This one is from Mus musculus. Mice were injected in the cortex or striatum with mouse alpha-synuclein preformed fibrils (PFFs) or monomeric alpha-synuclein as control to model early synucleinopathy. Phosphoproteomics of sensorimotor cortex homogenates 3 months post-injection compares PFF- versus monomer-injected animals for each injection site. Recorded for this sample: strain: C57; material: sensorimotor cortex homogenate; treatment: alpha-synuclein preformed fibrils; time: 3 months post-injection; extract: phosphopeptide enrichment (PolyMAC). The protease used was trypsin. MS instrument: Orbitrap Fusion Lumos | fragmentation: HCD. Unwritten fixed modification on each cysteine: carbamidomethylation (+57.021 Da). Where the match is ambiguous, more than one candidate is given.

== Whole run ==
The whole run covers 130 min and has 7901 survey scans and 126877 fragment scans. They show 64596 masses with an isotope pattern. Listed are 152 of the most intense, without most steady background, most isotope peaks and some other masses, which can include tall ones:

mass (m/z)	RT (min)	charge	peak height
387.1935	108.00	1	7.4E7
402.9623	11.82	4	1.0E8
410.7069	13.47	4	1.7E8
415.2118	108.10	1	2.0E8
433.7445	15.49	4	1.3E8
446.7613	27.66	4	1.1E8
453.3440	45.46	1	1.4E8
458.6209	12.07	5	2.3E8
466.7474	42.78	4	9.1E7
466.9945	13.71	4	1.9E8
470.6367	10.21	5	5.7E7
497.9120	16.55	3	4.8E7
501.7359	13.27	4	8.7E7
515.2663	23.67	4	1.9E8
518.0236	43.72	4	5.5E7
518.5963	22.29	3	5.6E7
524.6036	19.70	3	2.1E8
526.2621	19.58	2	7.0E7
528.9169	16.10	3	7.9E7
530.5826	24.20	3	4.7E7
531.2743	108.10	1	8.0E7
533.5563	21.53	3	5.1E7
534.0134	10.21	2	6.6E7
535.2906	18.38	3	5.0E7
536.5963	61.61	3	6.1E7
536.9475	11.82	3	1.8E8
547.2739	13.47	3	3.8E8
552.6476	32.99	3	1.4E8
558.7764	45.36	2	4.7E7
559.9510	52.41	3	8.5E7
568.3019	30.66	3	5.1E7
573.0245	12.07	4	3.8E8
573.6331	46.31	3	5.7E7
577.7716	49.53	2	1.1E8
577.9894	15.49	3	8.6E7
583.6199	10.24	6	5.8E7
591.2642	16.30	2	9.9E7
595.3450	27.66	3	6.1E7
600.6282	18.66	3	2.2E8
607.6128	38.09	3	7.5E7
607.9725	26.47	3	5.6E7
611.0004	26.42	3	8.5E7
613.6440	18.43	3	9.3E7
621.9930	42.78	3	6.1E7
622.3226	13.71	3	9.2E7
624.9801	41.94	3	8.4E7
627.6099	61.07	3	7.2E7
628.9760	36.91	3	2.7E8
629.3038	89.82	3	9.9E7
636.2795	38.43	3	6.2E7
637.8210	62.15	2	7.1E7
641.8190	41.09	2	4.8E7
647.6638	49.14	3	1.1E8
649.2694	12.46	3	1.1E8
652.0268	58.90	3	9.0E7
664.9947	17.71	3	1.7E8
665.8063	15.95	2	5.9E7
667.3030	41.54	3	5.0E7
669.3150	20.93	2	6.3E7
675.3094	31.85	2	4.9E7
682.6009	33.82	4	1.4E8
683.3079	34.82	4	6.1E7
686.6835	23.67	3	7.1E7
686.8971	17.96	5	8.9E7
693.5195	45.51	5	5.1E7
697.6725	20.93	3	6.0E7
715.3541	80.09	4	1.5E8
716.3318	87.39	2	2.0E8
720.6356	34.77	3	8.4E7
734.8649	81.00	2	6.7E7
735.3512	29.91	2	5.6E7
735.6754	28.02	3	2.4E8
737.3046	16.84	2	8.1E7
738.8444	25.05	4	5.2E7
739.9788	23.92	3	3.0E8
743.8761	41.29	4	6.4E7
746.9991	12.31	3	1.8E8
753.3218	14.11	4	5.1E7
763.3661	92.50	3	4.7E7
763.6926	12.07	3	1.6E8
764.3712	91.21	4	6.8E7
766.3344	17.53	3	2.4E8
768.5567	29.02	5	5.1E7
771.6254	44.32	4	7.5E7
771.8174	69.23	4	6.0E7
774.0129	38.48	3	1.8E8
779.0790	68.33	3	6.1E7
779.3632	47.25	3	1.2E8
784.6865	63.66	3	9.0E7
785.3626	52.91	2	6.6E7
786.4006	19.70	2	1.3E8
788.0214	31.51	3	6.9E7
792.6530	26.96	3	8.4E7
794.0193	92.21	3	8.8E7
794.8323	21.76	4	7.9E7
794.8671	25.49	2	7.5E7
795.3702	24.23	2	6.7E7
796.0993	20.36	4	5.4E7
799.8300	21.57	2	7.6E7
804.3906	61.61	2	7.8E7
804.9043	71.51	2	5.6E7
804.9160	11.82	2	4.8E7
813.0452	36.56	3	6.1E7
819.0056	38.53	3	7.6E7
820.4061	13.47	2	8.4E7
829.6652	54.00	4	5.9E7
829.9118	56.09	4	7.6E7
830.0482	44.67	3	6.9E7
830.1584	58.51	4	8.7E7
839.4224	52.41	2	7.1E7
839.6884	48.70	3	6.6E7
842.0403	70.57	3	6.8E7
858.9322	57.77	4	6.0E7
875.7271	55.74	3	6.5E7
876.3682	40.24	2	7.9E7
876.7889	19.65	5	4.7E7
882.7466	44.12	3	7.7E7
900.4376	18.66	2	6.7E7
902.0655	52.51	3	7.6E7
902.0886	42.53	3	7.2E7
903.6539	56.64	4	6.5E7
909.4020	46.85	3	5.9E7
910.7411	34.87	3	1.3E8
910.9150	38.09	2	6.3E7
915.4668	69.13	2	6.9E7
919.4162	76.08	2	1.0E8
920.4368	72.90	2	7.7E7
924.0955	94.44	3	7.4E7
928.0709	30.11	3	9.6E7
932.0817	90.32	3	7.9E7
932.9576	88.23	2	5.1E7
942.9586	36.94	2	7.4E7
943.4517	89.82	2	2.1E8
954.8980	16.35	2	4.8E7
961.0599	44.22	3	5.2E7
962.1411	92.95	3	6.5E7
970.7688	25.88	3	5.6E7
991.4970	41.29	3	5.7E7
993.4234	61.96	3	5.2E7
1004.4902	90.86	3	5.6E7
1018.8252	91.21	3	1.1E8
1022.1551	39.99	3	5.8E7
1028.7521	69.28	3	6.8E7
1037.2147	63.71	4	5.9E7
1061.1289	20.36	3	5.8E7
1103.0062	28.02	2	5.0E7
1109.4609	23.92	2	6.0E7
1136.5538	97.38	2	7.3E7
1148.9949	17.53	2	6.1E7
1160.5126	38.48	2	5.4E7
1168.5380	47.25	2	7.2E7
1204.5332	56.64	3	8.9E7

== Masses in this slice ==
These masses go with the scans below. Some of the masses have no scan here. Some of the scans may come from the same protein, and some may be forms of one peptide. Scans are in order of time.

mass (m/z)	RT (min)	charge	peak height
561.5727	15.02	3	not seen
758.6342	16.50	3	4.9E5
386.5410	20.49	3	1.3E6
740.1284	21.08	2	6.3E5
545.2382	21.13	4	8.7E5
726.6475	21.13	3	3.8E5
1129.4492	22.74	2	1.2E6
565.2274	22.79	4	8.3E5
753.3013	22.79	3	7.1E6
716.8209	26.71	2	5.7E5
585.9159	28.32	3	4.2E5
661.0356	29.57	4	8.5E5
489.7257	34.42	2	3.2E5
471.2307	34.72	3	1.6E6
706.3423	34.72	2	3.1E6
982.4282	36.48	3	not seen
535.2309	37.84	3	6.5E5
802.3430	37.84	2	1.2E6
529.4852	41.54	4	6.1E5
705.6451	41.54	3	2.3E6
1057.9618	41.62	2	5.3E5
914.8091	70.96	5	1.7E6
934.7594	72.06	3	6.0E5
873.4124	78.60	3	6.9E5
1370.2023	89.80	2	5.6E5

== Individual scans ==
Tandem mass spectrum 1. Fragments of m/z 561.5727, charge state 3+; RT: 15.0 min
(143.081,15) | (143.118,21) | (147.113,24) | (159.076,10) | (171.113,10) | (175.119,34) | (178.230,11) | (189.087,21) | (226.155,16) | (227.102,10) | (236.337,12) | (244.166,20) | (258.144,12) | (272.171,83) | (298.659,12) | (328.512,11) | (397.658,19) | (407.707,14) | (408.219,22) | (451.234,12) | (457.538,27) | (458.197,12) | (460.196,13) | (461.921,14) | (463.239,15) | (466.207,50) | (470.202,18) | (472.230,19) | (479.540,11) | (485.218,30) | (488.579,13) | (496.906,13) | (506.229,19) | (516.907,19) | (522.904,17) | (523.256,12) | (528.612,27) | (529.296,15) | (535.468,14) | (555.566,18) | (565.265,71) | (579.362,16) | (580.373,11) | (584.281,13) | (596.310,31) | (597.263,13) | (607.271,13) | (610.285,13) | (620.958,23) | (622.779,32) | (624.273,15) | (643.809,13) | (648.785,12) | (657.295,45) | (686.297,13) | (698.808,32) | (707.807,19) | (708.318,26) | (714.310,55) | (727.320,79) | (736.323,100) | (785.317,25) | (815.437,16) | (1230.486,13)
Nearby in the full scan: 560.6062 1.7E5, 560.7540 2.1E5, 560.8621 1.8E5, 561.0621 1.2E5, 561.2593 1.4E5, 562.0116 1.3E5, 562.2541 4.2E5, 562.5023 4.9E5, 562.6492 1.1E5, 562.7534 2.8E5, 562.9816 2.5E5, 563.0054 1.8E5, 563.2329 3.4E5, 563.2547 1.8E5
Top candidate: LGTS[+79.9663]DGEEERQEPR
Match confidence: probable, 95%
Other candidates: LGT[+79.9663]SDGEEERQEPR (unlikely, 5%)
Assignments for the leading candidate:
175.119 → y1
272.171 → y2
407.707 → y6^2
472.230 → y7^2
565.265 → y9^2
622.779 → y10^2
785.317 → y13^2
171.113 → b2
707.807 → y12-H3PO4^2
736.323 → y13-H3PO4^2
143.118 → a2
244.166 → a3
555.566 → precursor-H2O^3

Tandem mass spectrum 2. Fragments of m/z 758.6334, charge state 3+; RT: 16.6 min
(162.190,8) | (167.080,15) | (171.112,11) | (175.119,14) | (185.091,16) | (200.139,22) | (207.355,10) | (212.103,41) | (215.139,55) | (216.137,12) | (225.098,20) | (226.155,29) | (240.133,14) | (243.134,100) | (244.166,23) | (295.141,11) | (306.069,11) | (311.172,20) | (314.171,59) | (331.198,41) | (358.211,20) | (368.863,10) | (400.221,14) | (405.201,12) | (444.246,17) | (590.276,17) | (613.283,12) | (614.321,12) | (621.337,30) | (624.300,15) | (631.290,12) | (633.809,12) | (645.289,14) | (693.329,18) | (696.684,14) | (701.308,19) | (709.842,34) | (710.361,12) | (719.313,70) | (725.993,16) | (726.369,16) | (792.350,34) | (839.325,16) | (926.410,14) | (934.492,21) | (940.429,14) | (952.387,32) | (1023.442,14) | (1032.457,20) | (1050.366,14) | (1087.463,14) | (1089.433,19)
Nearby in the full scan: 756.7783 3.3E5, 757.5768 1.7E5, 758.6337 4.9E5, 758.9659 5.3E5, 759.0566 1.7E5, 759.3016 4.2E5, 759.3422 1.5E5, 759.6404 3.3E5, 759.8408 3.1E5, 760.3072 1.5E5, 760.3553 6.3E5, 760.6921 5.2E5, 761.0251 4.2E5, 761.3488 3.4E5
Top candidate: LEAVSHTSDM[+15.9949]HCGYGDS[+79.9663]PSK
Match confidence: probable, 90%
Assignments:
331.198 → y3
1050.366 → y9
243.134 → b2
314.171 → b3
940.429 → b9
1087.463 → b10
216.137 → y2-H2O
400.221 → y4-H3PO4
792.350 → y8-H3PO4
952.387 → y9-H3PO4
1089.433 → y10-H3PO4
215.139 → a2

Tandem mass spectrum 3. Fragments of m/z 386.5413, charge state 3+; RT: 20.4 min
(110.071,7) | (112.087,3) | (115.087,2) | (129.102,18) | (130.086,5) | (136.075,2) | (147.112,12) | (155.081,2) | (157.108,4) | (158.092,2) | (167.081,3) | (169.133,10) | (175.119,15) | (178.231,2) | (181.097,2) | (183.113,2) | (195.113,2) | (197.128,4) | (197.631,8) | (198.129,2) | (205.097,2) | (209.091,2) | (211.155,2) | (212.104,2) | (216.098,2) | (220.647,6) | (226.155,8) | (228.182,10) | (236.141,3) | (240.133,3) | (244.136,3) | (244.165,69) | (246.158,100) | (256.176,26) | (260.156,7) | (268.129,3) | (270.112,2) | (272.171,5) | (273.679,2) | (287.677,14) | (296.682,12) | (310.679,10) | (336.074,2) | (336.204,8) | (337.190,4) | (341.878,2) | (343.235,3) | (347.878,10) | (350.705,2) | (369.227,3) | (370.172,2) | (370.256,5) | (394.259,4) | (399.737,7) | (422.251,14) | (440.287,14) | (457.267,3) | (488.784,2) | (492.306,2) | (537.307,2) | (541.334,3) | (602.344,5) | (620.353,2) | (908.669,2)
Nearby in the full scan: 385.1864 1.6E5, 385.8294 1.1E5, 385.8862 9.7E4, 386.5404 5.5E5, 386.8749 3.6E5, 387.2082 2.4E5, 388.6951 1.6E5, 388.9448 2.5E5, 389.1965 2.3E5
Top candidate: RVPS[+79.9663]PTPVPK
Match confidence: confident, 98%
Assignments:
147.112 → y1
244.165 → y2
343.235 → y3
440.287 → y4
220.647 → y4^2
541.334 → y5
256.176 → b2
129.102 → y1-H2O
130.086 → y1-NH3
226.155 → y2-H2O
336.204 → b3-NH3
422.251 → b4-H3PO4
260.156 → b5-H3PO4^2
620.353 → b6-H3PO4
310.679 → b6-H3PO4^2
457.267 → b9-H3PO4^2
228.182 → a2
112.087 → imm R-NH3

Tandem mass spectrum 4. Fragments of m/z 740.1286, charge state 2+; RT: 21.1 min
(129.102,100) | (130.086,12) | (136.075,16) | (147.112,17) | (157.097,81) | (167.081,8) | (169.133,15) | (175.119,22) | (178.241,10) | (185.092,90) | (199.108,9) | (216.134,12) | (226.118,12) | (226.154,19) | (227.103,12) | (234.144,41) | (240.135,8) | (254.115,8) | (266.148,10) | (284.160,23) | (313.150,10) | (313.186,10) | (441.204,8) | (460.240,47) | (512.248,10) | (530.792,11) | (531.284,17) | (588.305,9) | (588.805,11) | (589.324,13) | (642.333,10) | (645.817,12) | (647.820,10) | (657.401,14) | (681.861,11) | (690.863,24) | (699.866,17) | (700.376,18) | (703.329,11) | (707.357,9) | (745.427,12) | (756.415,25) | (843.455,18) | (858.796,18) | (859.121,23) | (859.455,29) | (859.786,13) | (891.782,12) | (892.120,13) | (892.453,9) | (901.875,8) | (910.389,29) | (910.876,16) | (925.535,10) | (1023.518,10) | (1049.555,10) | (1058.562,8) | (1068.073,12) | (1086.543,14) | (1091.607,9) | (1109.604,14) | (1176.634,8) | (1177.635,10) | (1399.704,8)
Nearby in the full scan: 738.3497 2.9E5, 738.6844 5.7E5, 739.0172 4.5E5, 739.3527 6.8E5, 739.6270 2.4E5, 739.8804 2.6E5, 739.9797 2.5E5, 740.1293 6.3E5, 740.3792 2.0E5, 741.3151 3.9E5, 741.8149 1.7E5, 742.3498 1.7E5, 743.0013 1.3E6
Top candidate: no reliable match

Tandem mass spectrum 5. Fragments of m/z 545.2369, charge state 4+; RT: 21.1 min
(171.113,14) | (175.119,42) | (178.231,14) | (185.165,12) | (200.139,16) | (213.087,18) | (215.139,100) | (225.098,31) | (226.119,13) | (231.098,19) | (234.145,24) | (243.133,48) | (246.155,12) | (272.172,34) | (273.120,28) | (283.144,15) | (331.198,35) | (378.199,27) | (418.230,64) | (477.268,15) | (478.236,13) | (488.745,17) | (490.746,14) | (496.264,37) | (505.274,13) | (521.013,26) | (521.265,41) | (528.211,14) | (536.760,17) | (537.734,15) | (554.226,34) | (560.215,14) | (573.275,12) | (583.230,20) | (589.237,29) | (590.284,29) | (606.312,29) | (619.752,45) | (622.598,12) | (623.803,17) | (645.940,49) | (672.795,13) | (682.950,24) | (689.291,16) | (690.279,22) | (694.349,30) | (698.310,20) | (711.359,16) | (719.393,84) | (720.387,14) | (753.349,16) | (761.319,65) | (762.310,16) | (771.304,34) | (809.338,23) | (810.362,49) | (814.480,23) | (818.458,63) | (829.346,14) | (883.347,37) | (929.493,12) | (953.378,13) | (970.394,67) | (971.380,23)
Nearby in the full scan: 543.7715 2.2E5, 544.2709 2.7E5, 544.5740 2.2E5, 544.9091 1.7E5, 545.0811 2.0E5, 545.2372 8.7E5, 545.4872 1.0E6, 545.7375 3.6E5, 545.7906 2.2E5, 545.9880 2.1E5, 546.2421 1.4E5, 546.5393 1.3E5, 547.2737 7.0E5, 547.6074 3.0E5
Top candidate: LEAVSHTSDMHCGYGDSPSK
Match confidence: confident, 99%
Assignments:
234.145 → y2
331.198 → y3
418.230 → y4
590.284 → y6
753.349 → y7
810.362 → y8
970.394 → y9
554.226 → y10^2
619.752 → y11^2
771.304 → y14^2
560.215 → y15^3
883.347 → y16^2
589.237 → y16^3
645.940 → y18^3
243.133 → b2
953.378 → y9-NH3
762.310 → y14-H2O^2
215.139 → a2

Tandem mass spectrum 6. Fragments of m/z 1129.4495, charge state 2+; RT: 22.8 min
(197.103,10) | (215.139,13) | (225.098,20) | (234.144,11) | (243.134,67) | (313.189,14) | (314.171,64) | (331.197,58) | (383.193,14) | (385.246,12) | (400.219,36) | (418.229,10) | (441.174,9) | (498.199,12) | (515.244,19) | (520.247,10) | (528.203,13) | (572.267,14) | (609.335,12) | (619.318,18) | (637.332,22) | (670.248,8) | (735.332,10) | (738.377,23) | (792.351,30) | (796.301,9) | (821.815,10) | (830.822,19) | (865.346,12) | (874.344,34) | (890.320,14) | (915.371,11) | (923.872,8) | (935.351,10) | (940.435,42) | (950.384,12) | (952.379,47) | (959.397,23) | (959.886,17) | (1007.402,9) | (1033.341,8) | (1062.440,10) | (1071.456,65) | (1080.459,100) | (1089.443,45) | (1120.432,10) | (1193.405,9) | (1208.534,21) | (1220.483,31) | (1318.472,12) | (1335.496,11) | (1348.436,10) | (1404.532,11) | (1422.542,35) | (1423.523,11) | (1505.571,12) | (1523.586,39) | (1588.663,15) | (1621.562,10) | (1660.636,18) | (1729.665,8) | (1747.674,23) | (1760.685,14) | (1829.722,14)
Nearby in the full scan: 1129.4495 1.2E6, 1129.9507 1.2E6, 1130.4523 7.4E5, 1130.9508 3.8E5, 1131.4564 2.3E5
Against scan 2, the neutral mass is about 15.99 Da lighter. The peaks in common include that scan's b2, b3, b9 and y3.
Top candidate: LEAVSHTSDMHCGYGDS[+79.9663]PSK
Match confidence: confident, 99%
Assignments:
234.144 → y2
331.197 → y3
498.199 → y4
670.248 → y6
890.320 → y8
1318.472 → y11
1621.562 → y14
243.134 → b2
314.171 → b3
637.332 → b6
738.377 → b7
940.435 → b9
1208.534 → b11
1588.663 → b14
1760.685 → b16
313.189 → y3-H2O
400.219 → y4-H3PO4
515.244 → y5-H3PO4
572.267 → y6-H3PO4
735.332 → y7-H3PO4
792.351 → y8-H3PO4
952.379 → y9-H3PO4
1033.341 → y9-NH3
1089.443 → y10-H3PO4
1220.483 → y11-H3PO4
1335.496 → y12-H3PO4
1422.542 → y13-H3PO4
1523.586 → y14-H3PO4
1660.636 → y15-H3PO4
830.822 → y15-H3PO4^2
1747.674 → y16-H3PO4
874.344 → y16-H3PO4^2
923.872 → y17-H3PO4^2
959.397 → y18-H3PO4^2
619.318 → b6-H2O
1829.722 → b17-H3PO4
915.371 → b17-H3PO4^2
1007.402 → b19-H3PO4^2
215.139 → a2
609.335 → a6
1080.459 → precursor-H3PO4^2
1120.432 → precursor-H2O^2
197.103 → internal SH-CO
225.098 → internal SH
441.174 → internal HTSD

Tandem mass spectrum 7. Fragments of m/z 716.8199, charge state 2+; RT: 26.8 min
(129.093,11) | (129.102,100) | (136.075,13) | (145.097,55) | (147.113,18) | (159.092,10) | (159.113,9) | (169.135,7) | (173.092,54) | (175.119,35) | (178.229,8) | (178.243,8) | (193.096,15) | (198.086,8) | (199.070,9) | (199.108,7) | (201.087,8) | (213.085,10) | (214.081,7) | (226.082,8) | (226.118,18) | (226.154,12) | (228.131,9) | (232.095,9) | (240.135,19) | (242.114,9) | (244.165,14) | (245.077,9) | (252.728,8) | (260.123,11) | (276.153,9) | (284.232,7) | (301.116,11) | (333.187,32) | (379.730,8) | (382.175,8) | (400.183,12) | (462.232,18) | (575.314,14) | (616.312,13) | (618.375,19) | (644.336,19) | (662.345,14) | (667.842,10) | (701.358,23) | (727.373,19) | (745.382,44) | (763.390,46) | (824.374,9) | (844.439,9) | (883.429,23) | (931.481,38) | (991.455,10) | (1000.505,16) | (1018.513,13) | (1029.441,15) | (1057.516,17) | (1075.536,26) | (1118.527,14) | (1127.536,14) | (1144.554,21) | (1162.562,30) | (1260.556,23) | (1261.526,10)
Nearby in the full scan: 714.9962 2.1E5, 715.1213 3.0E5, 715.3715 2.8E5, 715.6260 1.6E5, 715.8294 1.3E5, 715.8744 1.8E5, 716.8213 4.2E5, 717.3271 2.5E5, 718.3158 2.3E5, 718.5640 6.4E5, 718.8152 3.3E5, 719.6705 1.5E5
Top candidate: TASGSS[+79.9663]VTSLEGTR
Match confidence: unlikely, 35%
Other candidates: TASGSSVT[+79.9663]SLEGTR (unlikely, 30%); TASGSSVTS[+79.9663]LEGTR (unlikely, 30%)
Assignments for the leading candidate:
175.119 → y1
333.187 → y3
462.232 → y4
575.314 → y5
662.345 → y6
763.390 → y7
1260.556 → y12
173.092 → b2
260.123 → b3
644.336 → y6-H2O
745.382 → y7-H2O
931.481 → y9-H3PO4
1018.513 → y10-H3PO4
1075.536 → y11-H3PO4
1162.562 → y12-H3PO4
242.114 → b3-H2O
145.097 → a2
214.081 → internal SGS-H2O
232.095 → internal SGS

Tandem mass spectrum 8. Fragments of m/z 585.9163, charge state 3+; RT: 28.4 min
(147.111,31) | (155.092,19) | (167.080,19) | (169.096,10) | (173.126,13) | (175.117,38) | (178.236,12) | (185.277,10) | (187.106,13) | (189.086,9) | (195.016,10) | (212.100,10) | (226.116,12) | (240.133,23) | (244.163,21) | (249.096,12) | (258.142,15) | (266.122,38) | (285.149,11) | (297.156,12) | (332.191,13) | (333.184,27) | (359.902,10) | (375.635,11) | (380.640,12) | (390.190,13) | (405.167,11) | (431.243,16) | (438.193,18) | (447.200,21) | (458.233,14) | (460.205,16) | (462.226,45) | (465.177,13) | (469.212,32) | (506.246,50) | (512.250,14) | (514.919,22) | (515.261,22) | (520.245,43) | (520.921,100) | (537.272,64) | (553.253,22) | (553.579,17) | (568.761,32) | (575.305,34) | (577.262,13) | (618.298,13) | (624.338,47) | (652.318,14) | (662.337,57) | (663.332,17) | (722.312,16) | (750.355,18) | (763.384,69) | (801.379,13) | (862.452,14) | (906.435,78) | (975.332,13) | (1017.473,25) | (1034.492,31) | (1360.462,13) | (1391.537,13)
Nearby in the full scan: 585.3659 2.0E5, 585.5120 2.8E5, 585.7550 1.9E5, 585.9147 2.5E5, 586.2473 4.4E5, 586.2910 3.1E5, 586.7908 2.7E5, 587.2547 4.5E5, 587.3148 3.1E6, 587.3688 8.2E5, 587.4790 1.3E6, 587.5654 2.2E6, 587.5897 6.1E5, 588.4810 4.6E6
Top candidate: S[+79.9663]RTAS[+79.9663]GSSVTSLEGTR
Match confidence: unlikely, 15%
Other candidates: S[+79.9663]RTASGS[+79.9663]SVTSLEGTR (unlikely, 15%); SRTAS[+79.9663]GS[+79.9663]SVTSLEGTR (unlikely, 10%); S[+79.9663]RTASGSS[+79.9663]VTSLEGTR (unlikely, 10%)
Assignments for the leading candidate:
175.117 → y1
333.184 → y3
462.226 → y4
575.305 → y5
662.337 → y6
763.384 → y7
862.452 → y8
553.253 → precursor-H3PO4^3

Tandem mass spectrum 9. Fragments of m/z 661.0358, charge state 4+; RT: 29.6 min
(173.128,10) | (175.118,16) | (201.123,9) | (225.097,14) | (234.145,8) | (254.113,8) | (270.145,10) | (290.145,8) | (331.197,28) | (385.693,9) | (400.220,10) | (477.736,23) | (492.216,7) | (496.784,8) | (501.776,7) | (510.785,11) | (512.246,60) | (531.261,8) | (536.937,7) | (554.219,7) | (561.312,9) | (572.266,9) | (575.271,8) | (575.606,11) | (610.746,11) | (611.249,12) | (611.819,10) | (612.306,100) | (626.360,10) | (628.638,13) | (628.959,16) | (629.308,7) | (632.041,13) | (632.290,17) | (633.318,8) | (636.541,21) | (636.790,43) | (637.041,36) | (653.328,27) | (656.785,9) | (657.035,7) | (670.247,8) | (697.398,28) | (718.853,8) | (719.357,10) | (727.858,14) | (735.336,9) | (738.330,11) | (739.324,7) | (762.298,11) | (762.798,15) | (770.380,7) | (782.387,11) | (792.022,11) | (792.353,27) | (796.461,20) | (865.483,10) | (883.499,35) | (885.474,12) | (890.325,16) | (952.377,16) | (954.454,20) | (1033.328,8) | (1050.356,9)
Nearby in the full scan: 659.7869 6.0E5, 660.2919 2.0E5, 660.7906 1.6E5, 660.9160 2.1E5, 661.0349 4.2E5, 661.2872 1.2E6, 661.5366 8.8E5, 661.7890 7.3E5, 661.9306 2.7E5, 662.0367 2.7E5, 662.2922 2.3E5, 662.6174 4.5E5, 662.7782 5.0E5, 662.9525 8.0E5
Compared with scan 6, this peptide measures about 383.23 Da heavier. The peaks in common include that scan's y2, y3, y6 and y8. Moved by the same mass: scan 6's b2 to 626.360 (b6 here), b3 to 697.398 (b7 here).
Top candidate: AVGRLEAVSHTSDMHCGYGDS[+79.9663]PSK
Match confidence: confident, 98%
Assignments:
234.145 → y2
331.197 → y3
670.247 → y6
890.325 → y8
1050.356 → y9
626.360 → b6
697.398 → b7
796.461 → b8
883.499 → b9
510.785 → b10^2
561.312 → b11^2
727.858 → b14^2
531.261 → b15^3
400.220 → y4-H3PO4
572.266 → y6-H3PO4
735.336 → y7-H3PO4
792.353 → y8-H3PO4
952.377 → y9-H3PO4
1033.328 → y9-NH3
610.746 → y11-H3PO4^2
762.298 → y14-H3PO4^2
865.483 → b9-H2O
501.776 → b10-H2O^2
653.328 → b13-H2O^2
718.853 → b14-H2O^2
719.357 → b14-NH3^2
636.541 → precursor-H3PO4^4
656.785 → precursor-NH3^4
225.097 → internal SH
611.249 → y11-H3PO4^2 iso1
636.790 → precursor-H3PO4^4 iso1
637.041 → precursor-H3PO4^4 iso2
657.035 → precursor-NH3^4 iso1
762.798 → y14-H3PO4^2 iso1

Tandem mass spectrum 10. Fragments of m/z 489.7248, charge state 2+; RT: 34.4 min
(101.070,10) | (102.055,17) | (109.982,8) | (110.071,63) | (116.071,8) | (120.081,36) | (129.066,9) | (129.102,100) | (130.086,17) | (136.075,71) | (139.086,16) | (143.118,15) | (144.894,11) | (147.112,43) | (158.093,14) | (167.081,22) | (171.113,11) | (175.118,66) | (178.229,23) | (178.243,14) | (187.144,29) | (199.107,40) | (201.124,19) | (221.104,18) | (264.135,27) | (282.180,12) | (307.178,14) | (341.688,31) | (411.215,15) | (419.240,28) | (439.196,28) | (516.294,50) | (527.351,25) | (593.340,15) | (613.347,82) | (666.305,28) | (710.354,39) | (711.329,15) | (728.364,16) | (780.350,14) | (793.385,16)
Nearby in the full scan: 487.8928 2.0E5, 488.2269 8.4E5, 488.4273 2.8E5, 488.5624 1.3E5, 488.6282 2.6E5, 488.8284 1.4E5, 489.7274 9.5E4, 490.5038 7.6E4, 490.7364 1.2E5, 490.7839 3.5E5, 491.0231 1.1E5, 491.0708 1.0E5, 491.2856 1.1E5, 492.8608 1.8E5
Top candidate: TPS[+79.9663]PPPFR
Match confidence: probable, 95%
Assignments:
175.118 → y1
419.240 → y3
516.294 → y4
613.347 → y5
307.178 → y5^2
780.350 → y6
439.196 → y7^2
199.107 → b2
158.093 → y1-NH3
341.688 → y6-H3PO4^2
171.113 → a2
120.081 → imm F

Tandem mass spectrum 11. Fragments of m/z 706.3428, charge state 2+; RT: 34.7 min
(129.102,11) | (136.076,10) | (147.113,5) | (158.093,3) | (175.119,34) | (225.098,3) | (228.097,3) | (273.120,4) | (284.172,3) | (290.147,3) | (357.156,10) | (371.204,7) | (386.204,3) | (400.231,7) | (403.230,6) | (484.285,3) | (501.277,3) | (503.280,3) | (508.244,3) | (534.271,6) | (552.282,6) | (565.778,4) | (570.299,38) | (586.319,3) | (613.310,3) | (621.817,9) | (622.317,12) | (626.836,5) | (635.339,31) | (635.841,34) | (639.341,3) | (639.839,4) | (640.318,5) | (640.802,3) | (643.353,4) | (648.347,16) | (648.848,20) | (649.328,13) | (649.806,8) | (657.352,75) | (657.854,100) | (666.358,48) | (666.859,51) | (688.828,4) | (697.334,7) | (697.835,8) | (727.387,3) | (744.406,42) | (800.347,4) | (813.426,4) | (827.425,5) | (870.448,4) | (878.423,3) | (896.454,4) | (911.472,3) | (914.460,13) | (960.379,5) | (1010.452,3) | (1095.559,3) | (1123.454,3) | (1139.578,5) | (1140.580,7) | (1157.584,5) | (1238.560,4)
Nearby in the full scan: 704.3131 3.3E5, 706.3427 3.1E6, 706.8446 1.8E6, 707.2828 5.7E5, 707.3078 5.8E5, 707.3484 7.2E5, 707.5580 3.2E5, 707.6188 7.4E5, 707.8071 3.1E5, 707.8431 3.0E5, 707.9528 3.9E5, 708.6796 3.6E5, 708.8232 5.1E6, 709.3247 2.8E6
Top candidate: VSGRTS[+79.9663]PLMLDR
Match confidence: confident, 99%
Assignments:
175.119 → y1
290.147 → y2
403.230 → y3
534.271 → y4
744.406 → y6
400.231 → b4
501.277 → b5
878.423 → b8
158.093 → y1-NH3
273.120 → y2-NH3
386.204 → y3-NH3
727.387 → y6-NH3
813.426 → y7-H3PO4
570.299 → b6-H3PO4
911.472 → b9-H3PO4
1139.578 → b11-H3PO4
657.352 → precursor-H3PO4^2
697.334 → precursor-H2O^2
697.835 → precursor-NH3^2
657.854 → precursor-H3PO4^2 iso1
1140.580 → b11-H3PO4 iso1

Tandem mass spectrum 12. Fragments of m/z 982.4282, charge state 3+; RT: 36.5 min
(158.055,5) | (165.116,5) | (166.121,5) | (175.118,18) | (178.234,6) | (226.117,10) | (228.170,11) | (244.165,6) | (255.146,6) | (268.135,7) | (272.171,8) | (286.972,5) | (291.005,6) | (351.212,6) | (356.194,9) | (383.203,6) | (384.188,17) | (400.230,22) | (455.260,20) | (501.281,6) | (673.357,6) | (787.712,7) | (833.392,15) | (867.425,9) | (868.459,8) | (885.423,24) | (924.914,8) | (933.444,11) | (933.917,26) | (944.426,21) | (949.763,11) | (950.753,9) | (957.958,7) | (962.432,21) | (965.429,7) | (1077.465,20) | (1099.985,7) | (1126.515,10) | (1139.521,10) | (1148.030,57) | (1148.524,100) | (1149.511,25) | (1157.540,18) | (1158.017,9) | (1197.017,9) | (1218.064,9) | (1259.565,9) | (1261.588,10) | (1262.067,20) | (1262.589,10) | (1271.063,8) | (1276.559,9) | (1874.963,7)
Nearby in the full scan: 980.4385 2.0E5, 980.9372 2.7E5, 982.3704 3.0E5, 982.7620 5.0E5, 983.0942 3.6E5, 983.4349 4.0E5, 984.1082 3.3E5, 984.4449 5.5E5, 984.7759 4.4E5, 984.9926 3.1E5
Top candidate: VKSGT[+79.9663]PPRPGS[+79.9663]VTNMQADECTATPQR
Match confidence: unlikely, 35%
Other candidates: VKSGT[+79.9663]PPRPGSVT[+79.9663]NMQADECTATPQR (unlikely, 30%); VKS[+79.9663]GTPPRPGS[+79.9663]VTNMQADECTATPQR (unlikely, 10%); VKS[+79.9663]GTPPRPGSVT[+79.9663]NMQADECTATPQR (unlikely, 10%)
Assignments for the leading candidate:
175.118 → y1
400.230 → y3
501.281 → y4
673.357 → y6
833.392 → y7
962.432 → y8
1077.465 → y9
1276.559 → y11
1099.985 → y19^2
1197.017 → y21^2
228.170 → b2
383.203 → y3-NH3
944.426 → y8-H2O
1148.030 → y21-H3PO4^2
455.260 → b5-H3PO4
885.423 → b8-H2O
949.763 → precursor-H3PO4^3
351.212 → internal PPR
1148.524 → y21-H3PO4^2 iso1

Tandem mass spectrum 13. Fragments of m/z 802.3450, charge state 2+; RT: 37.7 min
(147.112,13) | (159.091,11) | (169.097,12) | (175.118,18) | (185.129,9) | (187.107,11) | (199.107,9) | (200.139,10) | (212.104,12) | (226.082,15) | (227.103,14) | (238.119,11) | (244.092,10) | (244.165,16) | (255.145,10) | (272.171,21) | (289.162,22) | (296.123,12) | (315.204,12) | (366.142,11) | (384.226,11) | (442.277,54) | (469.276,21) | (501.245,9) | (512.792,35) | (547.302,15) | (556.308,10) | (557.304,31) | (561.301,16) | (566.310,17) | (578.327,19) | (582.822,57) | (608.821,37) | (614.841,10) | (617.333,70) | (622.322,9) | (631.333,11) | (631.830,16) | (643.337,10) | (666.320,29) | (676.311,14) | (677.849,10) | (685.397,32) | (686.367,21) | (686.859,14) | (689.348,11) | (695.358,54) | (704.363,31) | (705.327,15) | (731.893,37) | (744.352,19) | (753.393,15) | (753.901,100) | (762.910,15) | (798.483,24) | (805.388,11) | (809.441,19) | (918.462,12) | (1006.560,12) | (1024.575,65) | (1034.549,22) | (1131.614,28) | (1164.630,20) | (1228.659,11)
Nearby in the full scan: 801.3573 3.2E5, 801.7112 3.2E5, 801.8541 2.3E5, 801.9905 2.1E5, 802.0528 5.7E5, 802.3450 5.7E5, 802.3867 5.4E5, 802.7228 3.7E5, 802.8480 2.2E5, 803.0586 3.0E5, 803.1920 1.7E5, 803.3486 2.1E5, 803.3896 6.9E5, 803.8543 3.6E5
Top candidate: SSS[+79.9663]AS[+79.9663]PELKDGLPR
Match confidence: probable, 90%
Other candidates: S[+79.9663]SSAS[+79.9663]PELKDGLPR (unlikely, 10%)
Assignments for the leading candidate:
175.118 → y1
272.171 → y2
442.277 → y4
557.304 → y5
685.397 → y6
798.483 → y7
1024.575 → y9
512.792 → y9^2
255.145 → y2-NH3
1006.560 → y9-H2O
547.302 → y10-H3PO4^2
1164.630 → y11-H3PO4
582.822 → y11-H3PO4^2
666.320 → y12-H3PO4^2
244.092 → b3-H3PO4

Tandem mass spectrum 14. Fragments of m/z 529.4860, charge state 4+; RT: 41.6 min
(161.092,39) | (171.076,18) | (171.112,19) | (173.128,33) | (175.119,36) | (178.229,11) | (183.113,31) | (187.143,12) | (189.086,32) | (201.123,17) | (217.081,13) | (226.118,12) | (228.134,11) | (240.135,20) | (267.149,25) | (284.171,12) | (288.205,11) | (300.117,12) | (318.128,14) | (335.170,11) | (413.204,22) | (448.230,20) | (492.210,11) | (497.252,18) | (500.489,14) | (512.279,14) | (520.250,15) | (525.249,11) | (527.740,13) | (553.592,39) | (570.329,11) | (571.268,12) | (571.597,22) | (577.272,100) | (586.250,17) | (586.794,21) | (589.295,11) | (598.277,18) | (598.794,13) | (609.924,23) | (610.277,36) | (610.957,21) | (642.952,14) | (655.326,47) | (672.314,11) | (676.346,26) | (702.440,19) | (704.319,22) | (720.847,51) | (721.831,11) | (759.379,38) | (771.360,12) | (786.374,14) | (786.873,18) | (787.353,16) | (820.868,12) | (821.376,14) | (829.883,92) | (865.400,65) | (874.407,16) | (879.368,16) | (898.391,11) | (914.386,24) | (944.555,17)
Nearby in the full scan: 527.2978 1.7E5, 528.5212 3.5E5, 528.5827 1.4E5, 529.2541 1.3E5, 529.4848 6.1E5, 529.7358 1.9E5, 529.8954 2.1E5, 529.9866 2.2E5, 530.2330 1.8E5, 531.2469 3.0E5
Top candidate: STVASMMHRQET[+79.9663]VECLR
Match confidence: confident, 99%
Assignments:
175.119 → y1
288.205 → y2
448.230 → y3
676.346 → y5
704.319 → y10^2
586.250 → y13^3
914.386 → y14^2
642.952 → y15^3
189.086 → b2
577.272 → b6
609.924 → b15^3
759.379 → y6-H3PO4
586.794 → y9-H3PO4^2
655.326 → y10-H3PO4^2
786.374 → y12-H3PO4^2
829.883 → y13-H3PO4^2
865.400 → y14-H3PO4^2
171.076 → b2-H2O
720.847 → b13-H3PO4^2
161.092 → a2
171.112 → internal VA
173.128 → internal TV-CO
183.113 → internal TV-H2O
201.123 → internal TV
786.873 → y12-H3PO4^2 iso1

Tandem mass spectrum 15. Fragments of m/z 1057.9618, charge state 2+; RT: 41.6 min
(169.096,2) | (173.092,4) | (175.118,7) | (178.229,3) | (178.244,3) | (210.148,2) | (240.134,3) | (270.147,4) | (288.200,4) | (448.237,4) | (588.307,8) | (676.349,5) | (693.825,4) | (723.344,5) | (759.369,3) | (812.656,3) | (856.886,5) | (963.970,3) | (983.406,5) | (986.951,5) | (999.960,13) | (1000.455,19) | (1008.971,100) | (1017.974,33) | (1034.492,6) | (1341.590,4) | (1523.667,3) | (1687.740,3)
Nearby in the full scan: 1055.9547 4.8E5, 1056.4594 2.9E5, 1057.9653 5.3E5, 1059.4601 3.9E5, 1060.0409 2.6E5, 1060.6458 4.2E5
Top candidate: S[+79.9663]TVASMMHRQETVECLR
Match confidence: possible, 40%
Other candidates: STVAS[+79.9663]MMHRQETVECLR (unlikely, 25%); ST[+79.9663]VASMMHRQETVECLR (unlikely, 15%); STVASMMHRQET[+79.9663]VECLR (unlikely, 5%)
Assignments for the leading candidate:
175.118 → y1
288.200 → y2
448.237 → y3
676.349 → y5
1034.492 → y8
759.369 → y6-H2O
270.147 → b3-H3PO4
1341.590 → b12-H3PO4
1008.971 → precursor-H3PO4^2

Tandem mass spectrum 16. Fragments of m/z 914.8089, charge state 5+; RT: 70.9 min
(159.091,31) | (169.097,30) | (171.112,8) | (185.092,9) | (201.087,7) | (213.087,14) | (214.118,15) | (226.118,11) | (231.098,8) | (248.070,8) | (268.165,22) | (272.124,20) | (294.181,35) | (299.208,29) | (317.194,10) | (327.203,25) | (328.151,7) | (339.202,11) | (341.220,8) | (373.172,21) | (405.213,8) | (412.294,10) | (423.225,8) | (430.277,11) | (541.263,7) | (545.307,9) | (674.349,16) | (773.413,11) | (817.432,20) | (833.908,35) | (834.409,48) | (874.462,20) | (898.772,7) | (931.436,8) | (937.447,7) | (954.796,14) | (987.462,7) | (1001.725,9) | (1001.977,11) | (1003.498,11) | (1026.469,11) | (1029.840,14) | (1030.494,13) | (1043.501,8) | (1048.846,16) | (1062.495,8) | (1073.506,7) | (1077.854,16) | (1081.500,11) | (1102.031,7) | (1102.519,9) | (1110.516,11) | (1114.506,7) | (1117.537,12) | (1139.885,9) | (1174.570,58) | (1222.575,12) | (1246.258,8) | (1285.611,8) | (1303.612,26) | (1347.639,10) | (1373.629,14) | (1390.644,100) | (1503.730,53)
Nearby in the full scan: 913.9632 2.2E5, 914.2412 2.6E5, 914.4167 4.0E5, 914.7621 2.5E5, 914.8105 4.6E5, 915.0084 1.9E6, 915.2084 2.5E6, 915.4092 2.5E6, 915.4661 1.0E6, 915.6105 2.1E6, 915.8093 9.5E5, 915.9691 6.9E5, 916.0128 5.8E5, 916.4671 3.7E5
Top candidate: AAETPAVAS[+79.9663]CWSGPQVS[+79.9663]PEHKELSHSPPRENSFESSLEFK
Match confidence: unlikely, 30%
Other candidates: AAETPAVASCWS[+79.9663]GPQVS[+79.9663]PEHKELSHSPPRENSFESSLEFK (unlikely, 15%); AAETPAVASCWSGPQVS[+79.9663]PEHKELSHS[+79.9663]PPRENSFESSLEFK (unlikely, 15%); AAETPAVASCWSGPQVS[+79.9663]PEHKELS[+79.9663]HSPPRENSFESSLEFK (unlikely, 5%)
Assignments for the leading candidate:
294.181 → y2
423.225 → y3
1073.506 → y9
833.908 → y14^2
1174.570 → y20^2
272.124 → b3
373.172 → b4
541.263 → b6
405.213 → y3-H2O
937.447 → y16-NH3^2
1347.639 → y23-NH3^2
268.165 → internal PAV
328.151 → internal ETP
339.202 → internal PAVA
159.091 → imm W
834.409 → y14^2 iso1
Looks chimeric with: GVGIISEGNETVEDIAAR, 2+, precursor 915.47. Ions: b3 214.118, y3 317.194, b4 327.203, y4 430.277, y5 545.307, y6 674.349, y7 773.413, y8 874.462, y12 1303.612, y13 1390.644, y14 1503.730

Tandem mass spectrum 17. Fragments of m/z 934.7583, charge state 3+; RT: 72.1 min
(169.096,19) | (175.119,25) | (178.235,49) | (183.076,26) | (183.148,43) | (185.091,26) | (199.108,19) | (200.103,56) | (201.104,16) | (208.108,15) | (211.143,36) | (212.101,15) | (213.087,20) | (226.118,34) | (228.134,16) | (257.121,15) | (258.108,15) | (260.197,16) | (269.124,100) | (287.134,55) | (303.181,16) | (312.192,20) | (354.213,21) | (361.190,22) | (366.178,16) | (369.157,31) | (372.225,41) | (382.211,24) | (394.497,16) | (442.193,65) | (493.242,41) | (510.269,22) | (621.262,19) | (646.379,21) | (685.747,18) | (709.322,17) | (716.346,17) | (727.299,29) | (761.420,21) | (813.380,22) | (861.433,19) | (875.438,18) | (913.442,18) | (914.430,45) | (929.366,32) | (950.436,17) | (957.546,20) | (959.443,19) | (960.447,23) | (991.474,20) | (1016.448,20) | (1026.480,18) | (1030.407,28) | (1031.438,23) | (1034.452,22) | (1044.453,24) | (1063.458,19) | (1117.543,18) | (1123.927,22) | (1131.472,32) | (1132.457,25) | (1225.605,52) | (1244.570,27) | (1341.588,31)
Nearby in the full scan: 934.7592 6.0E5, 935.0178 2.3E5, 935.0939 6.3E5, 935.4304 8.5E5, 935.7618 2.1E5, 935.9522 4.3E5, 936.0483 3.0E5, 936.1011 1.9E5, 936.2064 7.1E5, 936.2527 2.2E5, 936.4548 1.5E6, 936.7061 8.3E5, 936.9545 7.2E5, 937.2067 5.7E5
Top candidate: AQSLPSEQPMGTFSPLTTSDTSS[+79.9663]PQK
Match confidence: likely, 75%
Other candidates: AQSLPSEQPMGTFSPLTTSDTS[+79.9663]SPQK (unlikely, 10%); AQSLPSEQPMGTFSPLTTSDT[+79.9663]SSPQK (unlikely, 5%)
Assignments for the leading candidate:
372.225 → y3
727.299 → y6
929.366 → y8
1030.407 → y9
1131.472 → y10
1341.588 → y12
200.103 → b2
287.134 → b3
354.213 → y3-H2O
183.076 → b2-NH3
269.124 → b3-H2O
382.211 → b4-H2O
312.192 → internal PLT
442.193 → internal PSEQ
201.104 → b2 iso1

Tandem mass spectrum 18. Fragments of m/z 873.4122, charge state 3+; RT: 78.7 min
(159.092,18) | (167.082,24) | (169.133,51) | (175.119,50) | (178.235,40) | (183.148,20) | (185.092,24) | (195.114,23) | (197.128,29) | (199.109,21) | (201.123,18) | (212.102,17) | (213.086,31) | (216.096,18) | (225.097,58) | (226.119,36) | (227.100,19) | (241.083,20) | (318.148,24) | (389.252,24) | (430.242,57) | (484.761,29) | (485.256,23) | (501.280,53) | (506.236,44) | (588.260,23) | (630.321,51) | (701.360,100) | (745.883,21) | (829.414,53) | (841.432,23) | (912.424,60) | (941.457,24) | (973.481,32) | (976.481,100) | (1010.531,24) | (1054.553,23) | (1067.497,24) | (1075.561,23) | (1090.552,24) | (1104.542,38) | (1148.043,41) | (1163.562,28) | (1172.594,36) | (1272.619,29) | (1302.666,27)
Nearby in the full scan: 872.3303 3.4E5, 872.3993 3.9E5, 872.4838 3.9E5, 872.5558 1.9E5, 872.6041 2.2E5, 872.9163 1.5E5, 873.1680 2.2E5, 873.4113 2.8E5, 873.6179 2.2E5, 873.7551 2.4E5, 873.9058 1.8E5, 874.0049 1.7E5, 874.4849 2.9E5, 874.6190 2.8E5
Top candidate: S[+79.9663]NSAPLIHGLSDSSPVFQAEAPSAR
Match confidence: possible, 60%
Other candidates: SNS[+79.9663]APLIHGLSDSSPVFQAEAPSAR (unlikely, 20%)
Assignments for the leading candidate:
175.119 → y1
430.242 → y4
501.280 → y5
630.321 → y6
701.360 → y7
829.414 → y8
976.481 → y9
1075.561 → y10
1172.594 → y11

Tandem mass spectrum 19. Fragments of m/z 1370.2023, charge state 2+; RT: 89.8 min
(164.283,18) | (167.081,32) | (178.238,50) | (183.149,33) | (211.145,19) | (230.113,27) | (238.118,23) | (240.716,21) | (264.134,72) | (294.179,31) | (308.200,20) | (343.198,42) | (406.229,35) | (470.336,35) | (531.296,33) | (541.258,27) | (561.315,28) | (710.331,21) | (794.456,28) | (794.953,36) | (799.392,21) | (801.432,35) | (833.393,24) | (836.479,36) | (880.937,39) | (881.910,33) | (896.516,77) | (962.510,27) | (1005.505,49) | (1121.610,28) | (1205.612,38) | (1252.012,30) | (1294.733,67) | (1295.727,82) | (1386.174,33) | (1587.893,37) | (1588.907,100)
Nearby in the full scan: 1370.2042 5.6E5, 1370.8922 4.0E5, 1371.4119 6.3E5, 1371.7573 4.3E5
Top candidate: TQLWASEPGT[+79.9663]PPVPTSLPSQNPILK selected as M+1
Match confidence: possible, 50%
Other candidates: TQLWAS[+79.9663]EPGTPPVPTSLPSQNPILK selected as M+1 (possible, 40%)
Assignments for the leading candidate:
470.336 → y4
896.516 → y8
1294.733 → y12
1587.893 → y15
794.456 → y15^2
230.113 → b2
343.198 → b3
294.179 → internal PPV
794.953 → y15^2 iso1
1295.727 → y12 iso1
1588.907 → y15 iso1

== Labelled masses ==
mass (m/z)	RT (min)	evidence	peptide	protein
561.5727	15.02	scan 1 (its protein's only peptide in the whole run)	LGTS[+79.9663]DGEEERQEPR (site uncertain)	Trmt10a (rests on one peptide)
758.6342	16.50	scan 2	LEAVSHTSDM[+15.9949]HCGYGDS[+79.9663]PSK	Cap1
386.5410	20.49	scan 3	RVPS[+79.9663]PTPVPK	Srrm2
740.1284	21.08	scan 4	unknown	-
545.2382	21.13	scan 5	LEAVSHTSDMHCGYGDSPSK	Cap1
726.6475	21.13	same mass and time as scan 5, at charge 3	LEAVSHTSDMHCGYGDSPSK	Cap1
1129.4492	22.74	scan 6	LEAVSHTSDMHCGYGDS[+79.9663]PSK	Cap1
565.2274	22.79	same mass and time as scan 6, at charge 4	LEAVSHTSDMHCGYGDS[+79.9663]PSK	Cap1
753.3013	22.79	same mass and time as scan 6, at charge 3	LEAVSHTSDMHCGYGDS[+79.9663]PSK	Cap1
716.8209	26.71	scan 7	TASGSS[+79.9663]VTSLEGTR (site uncertain)	Ndrg1
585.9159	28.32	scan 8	S[+79.9663]RTAS[+79.9663]GSSVTSLEGTR (only a guess)	Ndrg1, if the peptide is right
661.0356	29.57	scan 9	AVGRLEAVSHTSDMHCGYGDS[+79.9663]PSK	Cap1
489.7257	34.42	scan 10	TPS[+79.9663]PPPFR	Rsrc2
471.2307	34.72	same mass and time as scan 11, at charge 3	VSGRTS[+79.9663]PLMLDR	Srrm2
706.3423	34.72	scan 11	VSGRTS[+79.9663]PLMLDR	Srrm2
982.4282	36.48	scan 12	VKSGT[+79.9663]PPRPGS[+79.9663]VTNMQADECTATPQR (site uncertain)	Srrm2
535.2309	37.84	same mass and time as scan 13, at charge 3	SSS[+79.9663]AS[+79.9663]PELKDGLPR (site uncertain)	Srrm2
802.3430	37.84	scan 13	SSS[+79.9663]AS[+79.9663]PELKDGLPR (site uncertain)	Srrm2
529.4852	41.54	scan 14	STVASMMHRQET[+79.9663]VECLR	Camk2g
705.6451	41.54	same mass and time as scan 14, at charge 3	STVASMMHRQET[+79.9663]VECLR	Camk2g
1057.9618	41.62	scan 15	S[+79.9663]TVASMMHRQETVECLR (site uncertain)	Camk2g
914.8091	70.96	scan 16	AAETPAVAS[+79.9663]CWSGPQVS[+79.9663]PEHKELSHSPPRENSFESSLEFK (only a guess)	Srrm2, if the peptide is right
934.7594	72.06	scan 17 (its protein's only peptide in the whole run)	AQSLPSEQPMGTFSPLTTSDTSS[+79.9663]PQK (site uncertain)	Pak6 (rests on one peptide)
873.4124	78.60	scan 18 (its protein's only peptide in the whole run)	S[+79.9663]NSAPLIHGLSDSSPVFQAEAPSAR (uncertain)	Pabir1, if the peptide is right (rests on one peptide)
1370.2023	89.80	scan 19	TQLWASEPGT[+79.9663]PPVPTSLPSQNPILK selected as M+1 (site uncertain)	Srrt

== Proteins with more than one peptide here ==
- Scans 2, 5, 6 and 9: 2 peptides of Adenylyl cyclase-associated protein 1 (Cap1, P40124). These scans cover residues 14-37 of its 474 residues.
- Scans 3, 11, 12 and 13: 4 peptides of Serine/arginine repetitive matrix protein 2 (Srrm2, Q8BTI8). These scans cover residues 819-844, 1376-1389, 2346-2357 and 2532-2541 of its 2703 residues. Scan 16 may belong here too.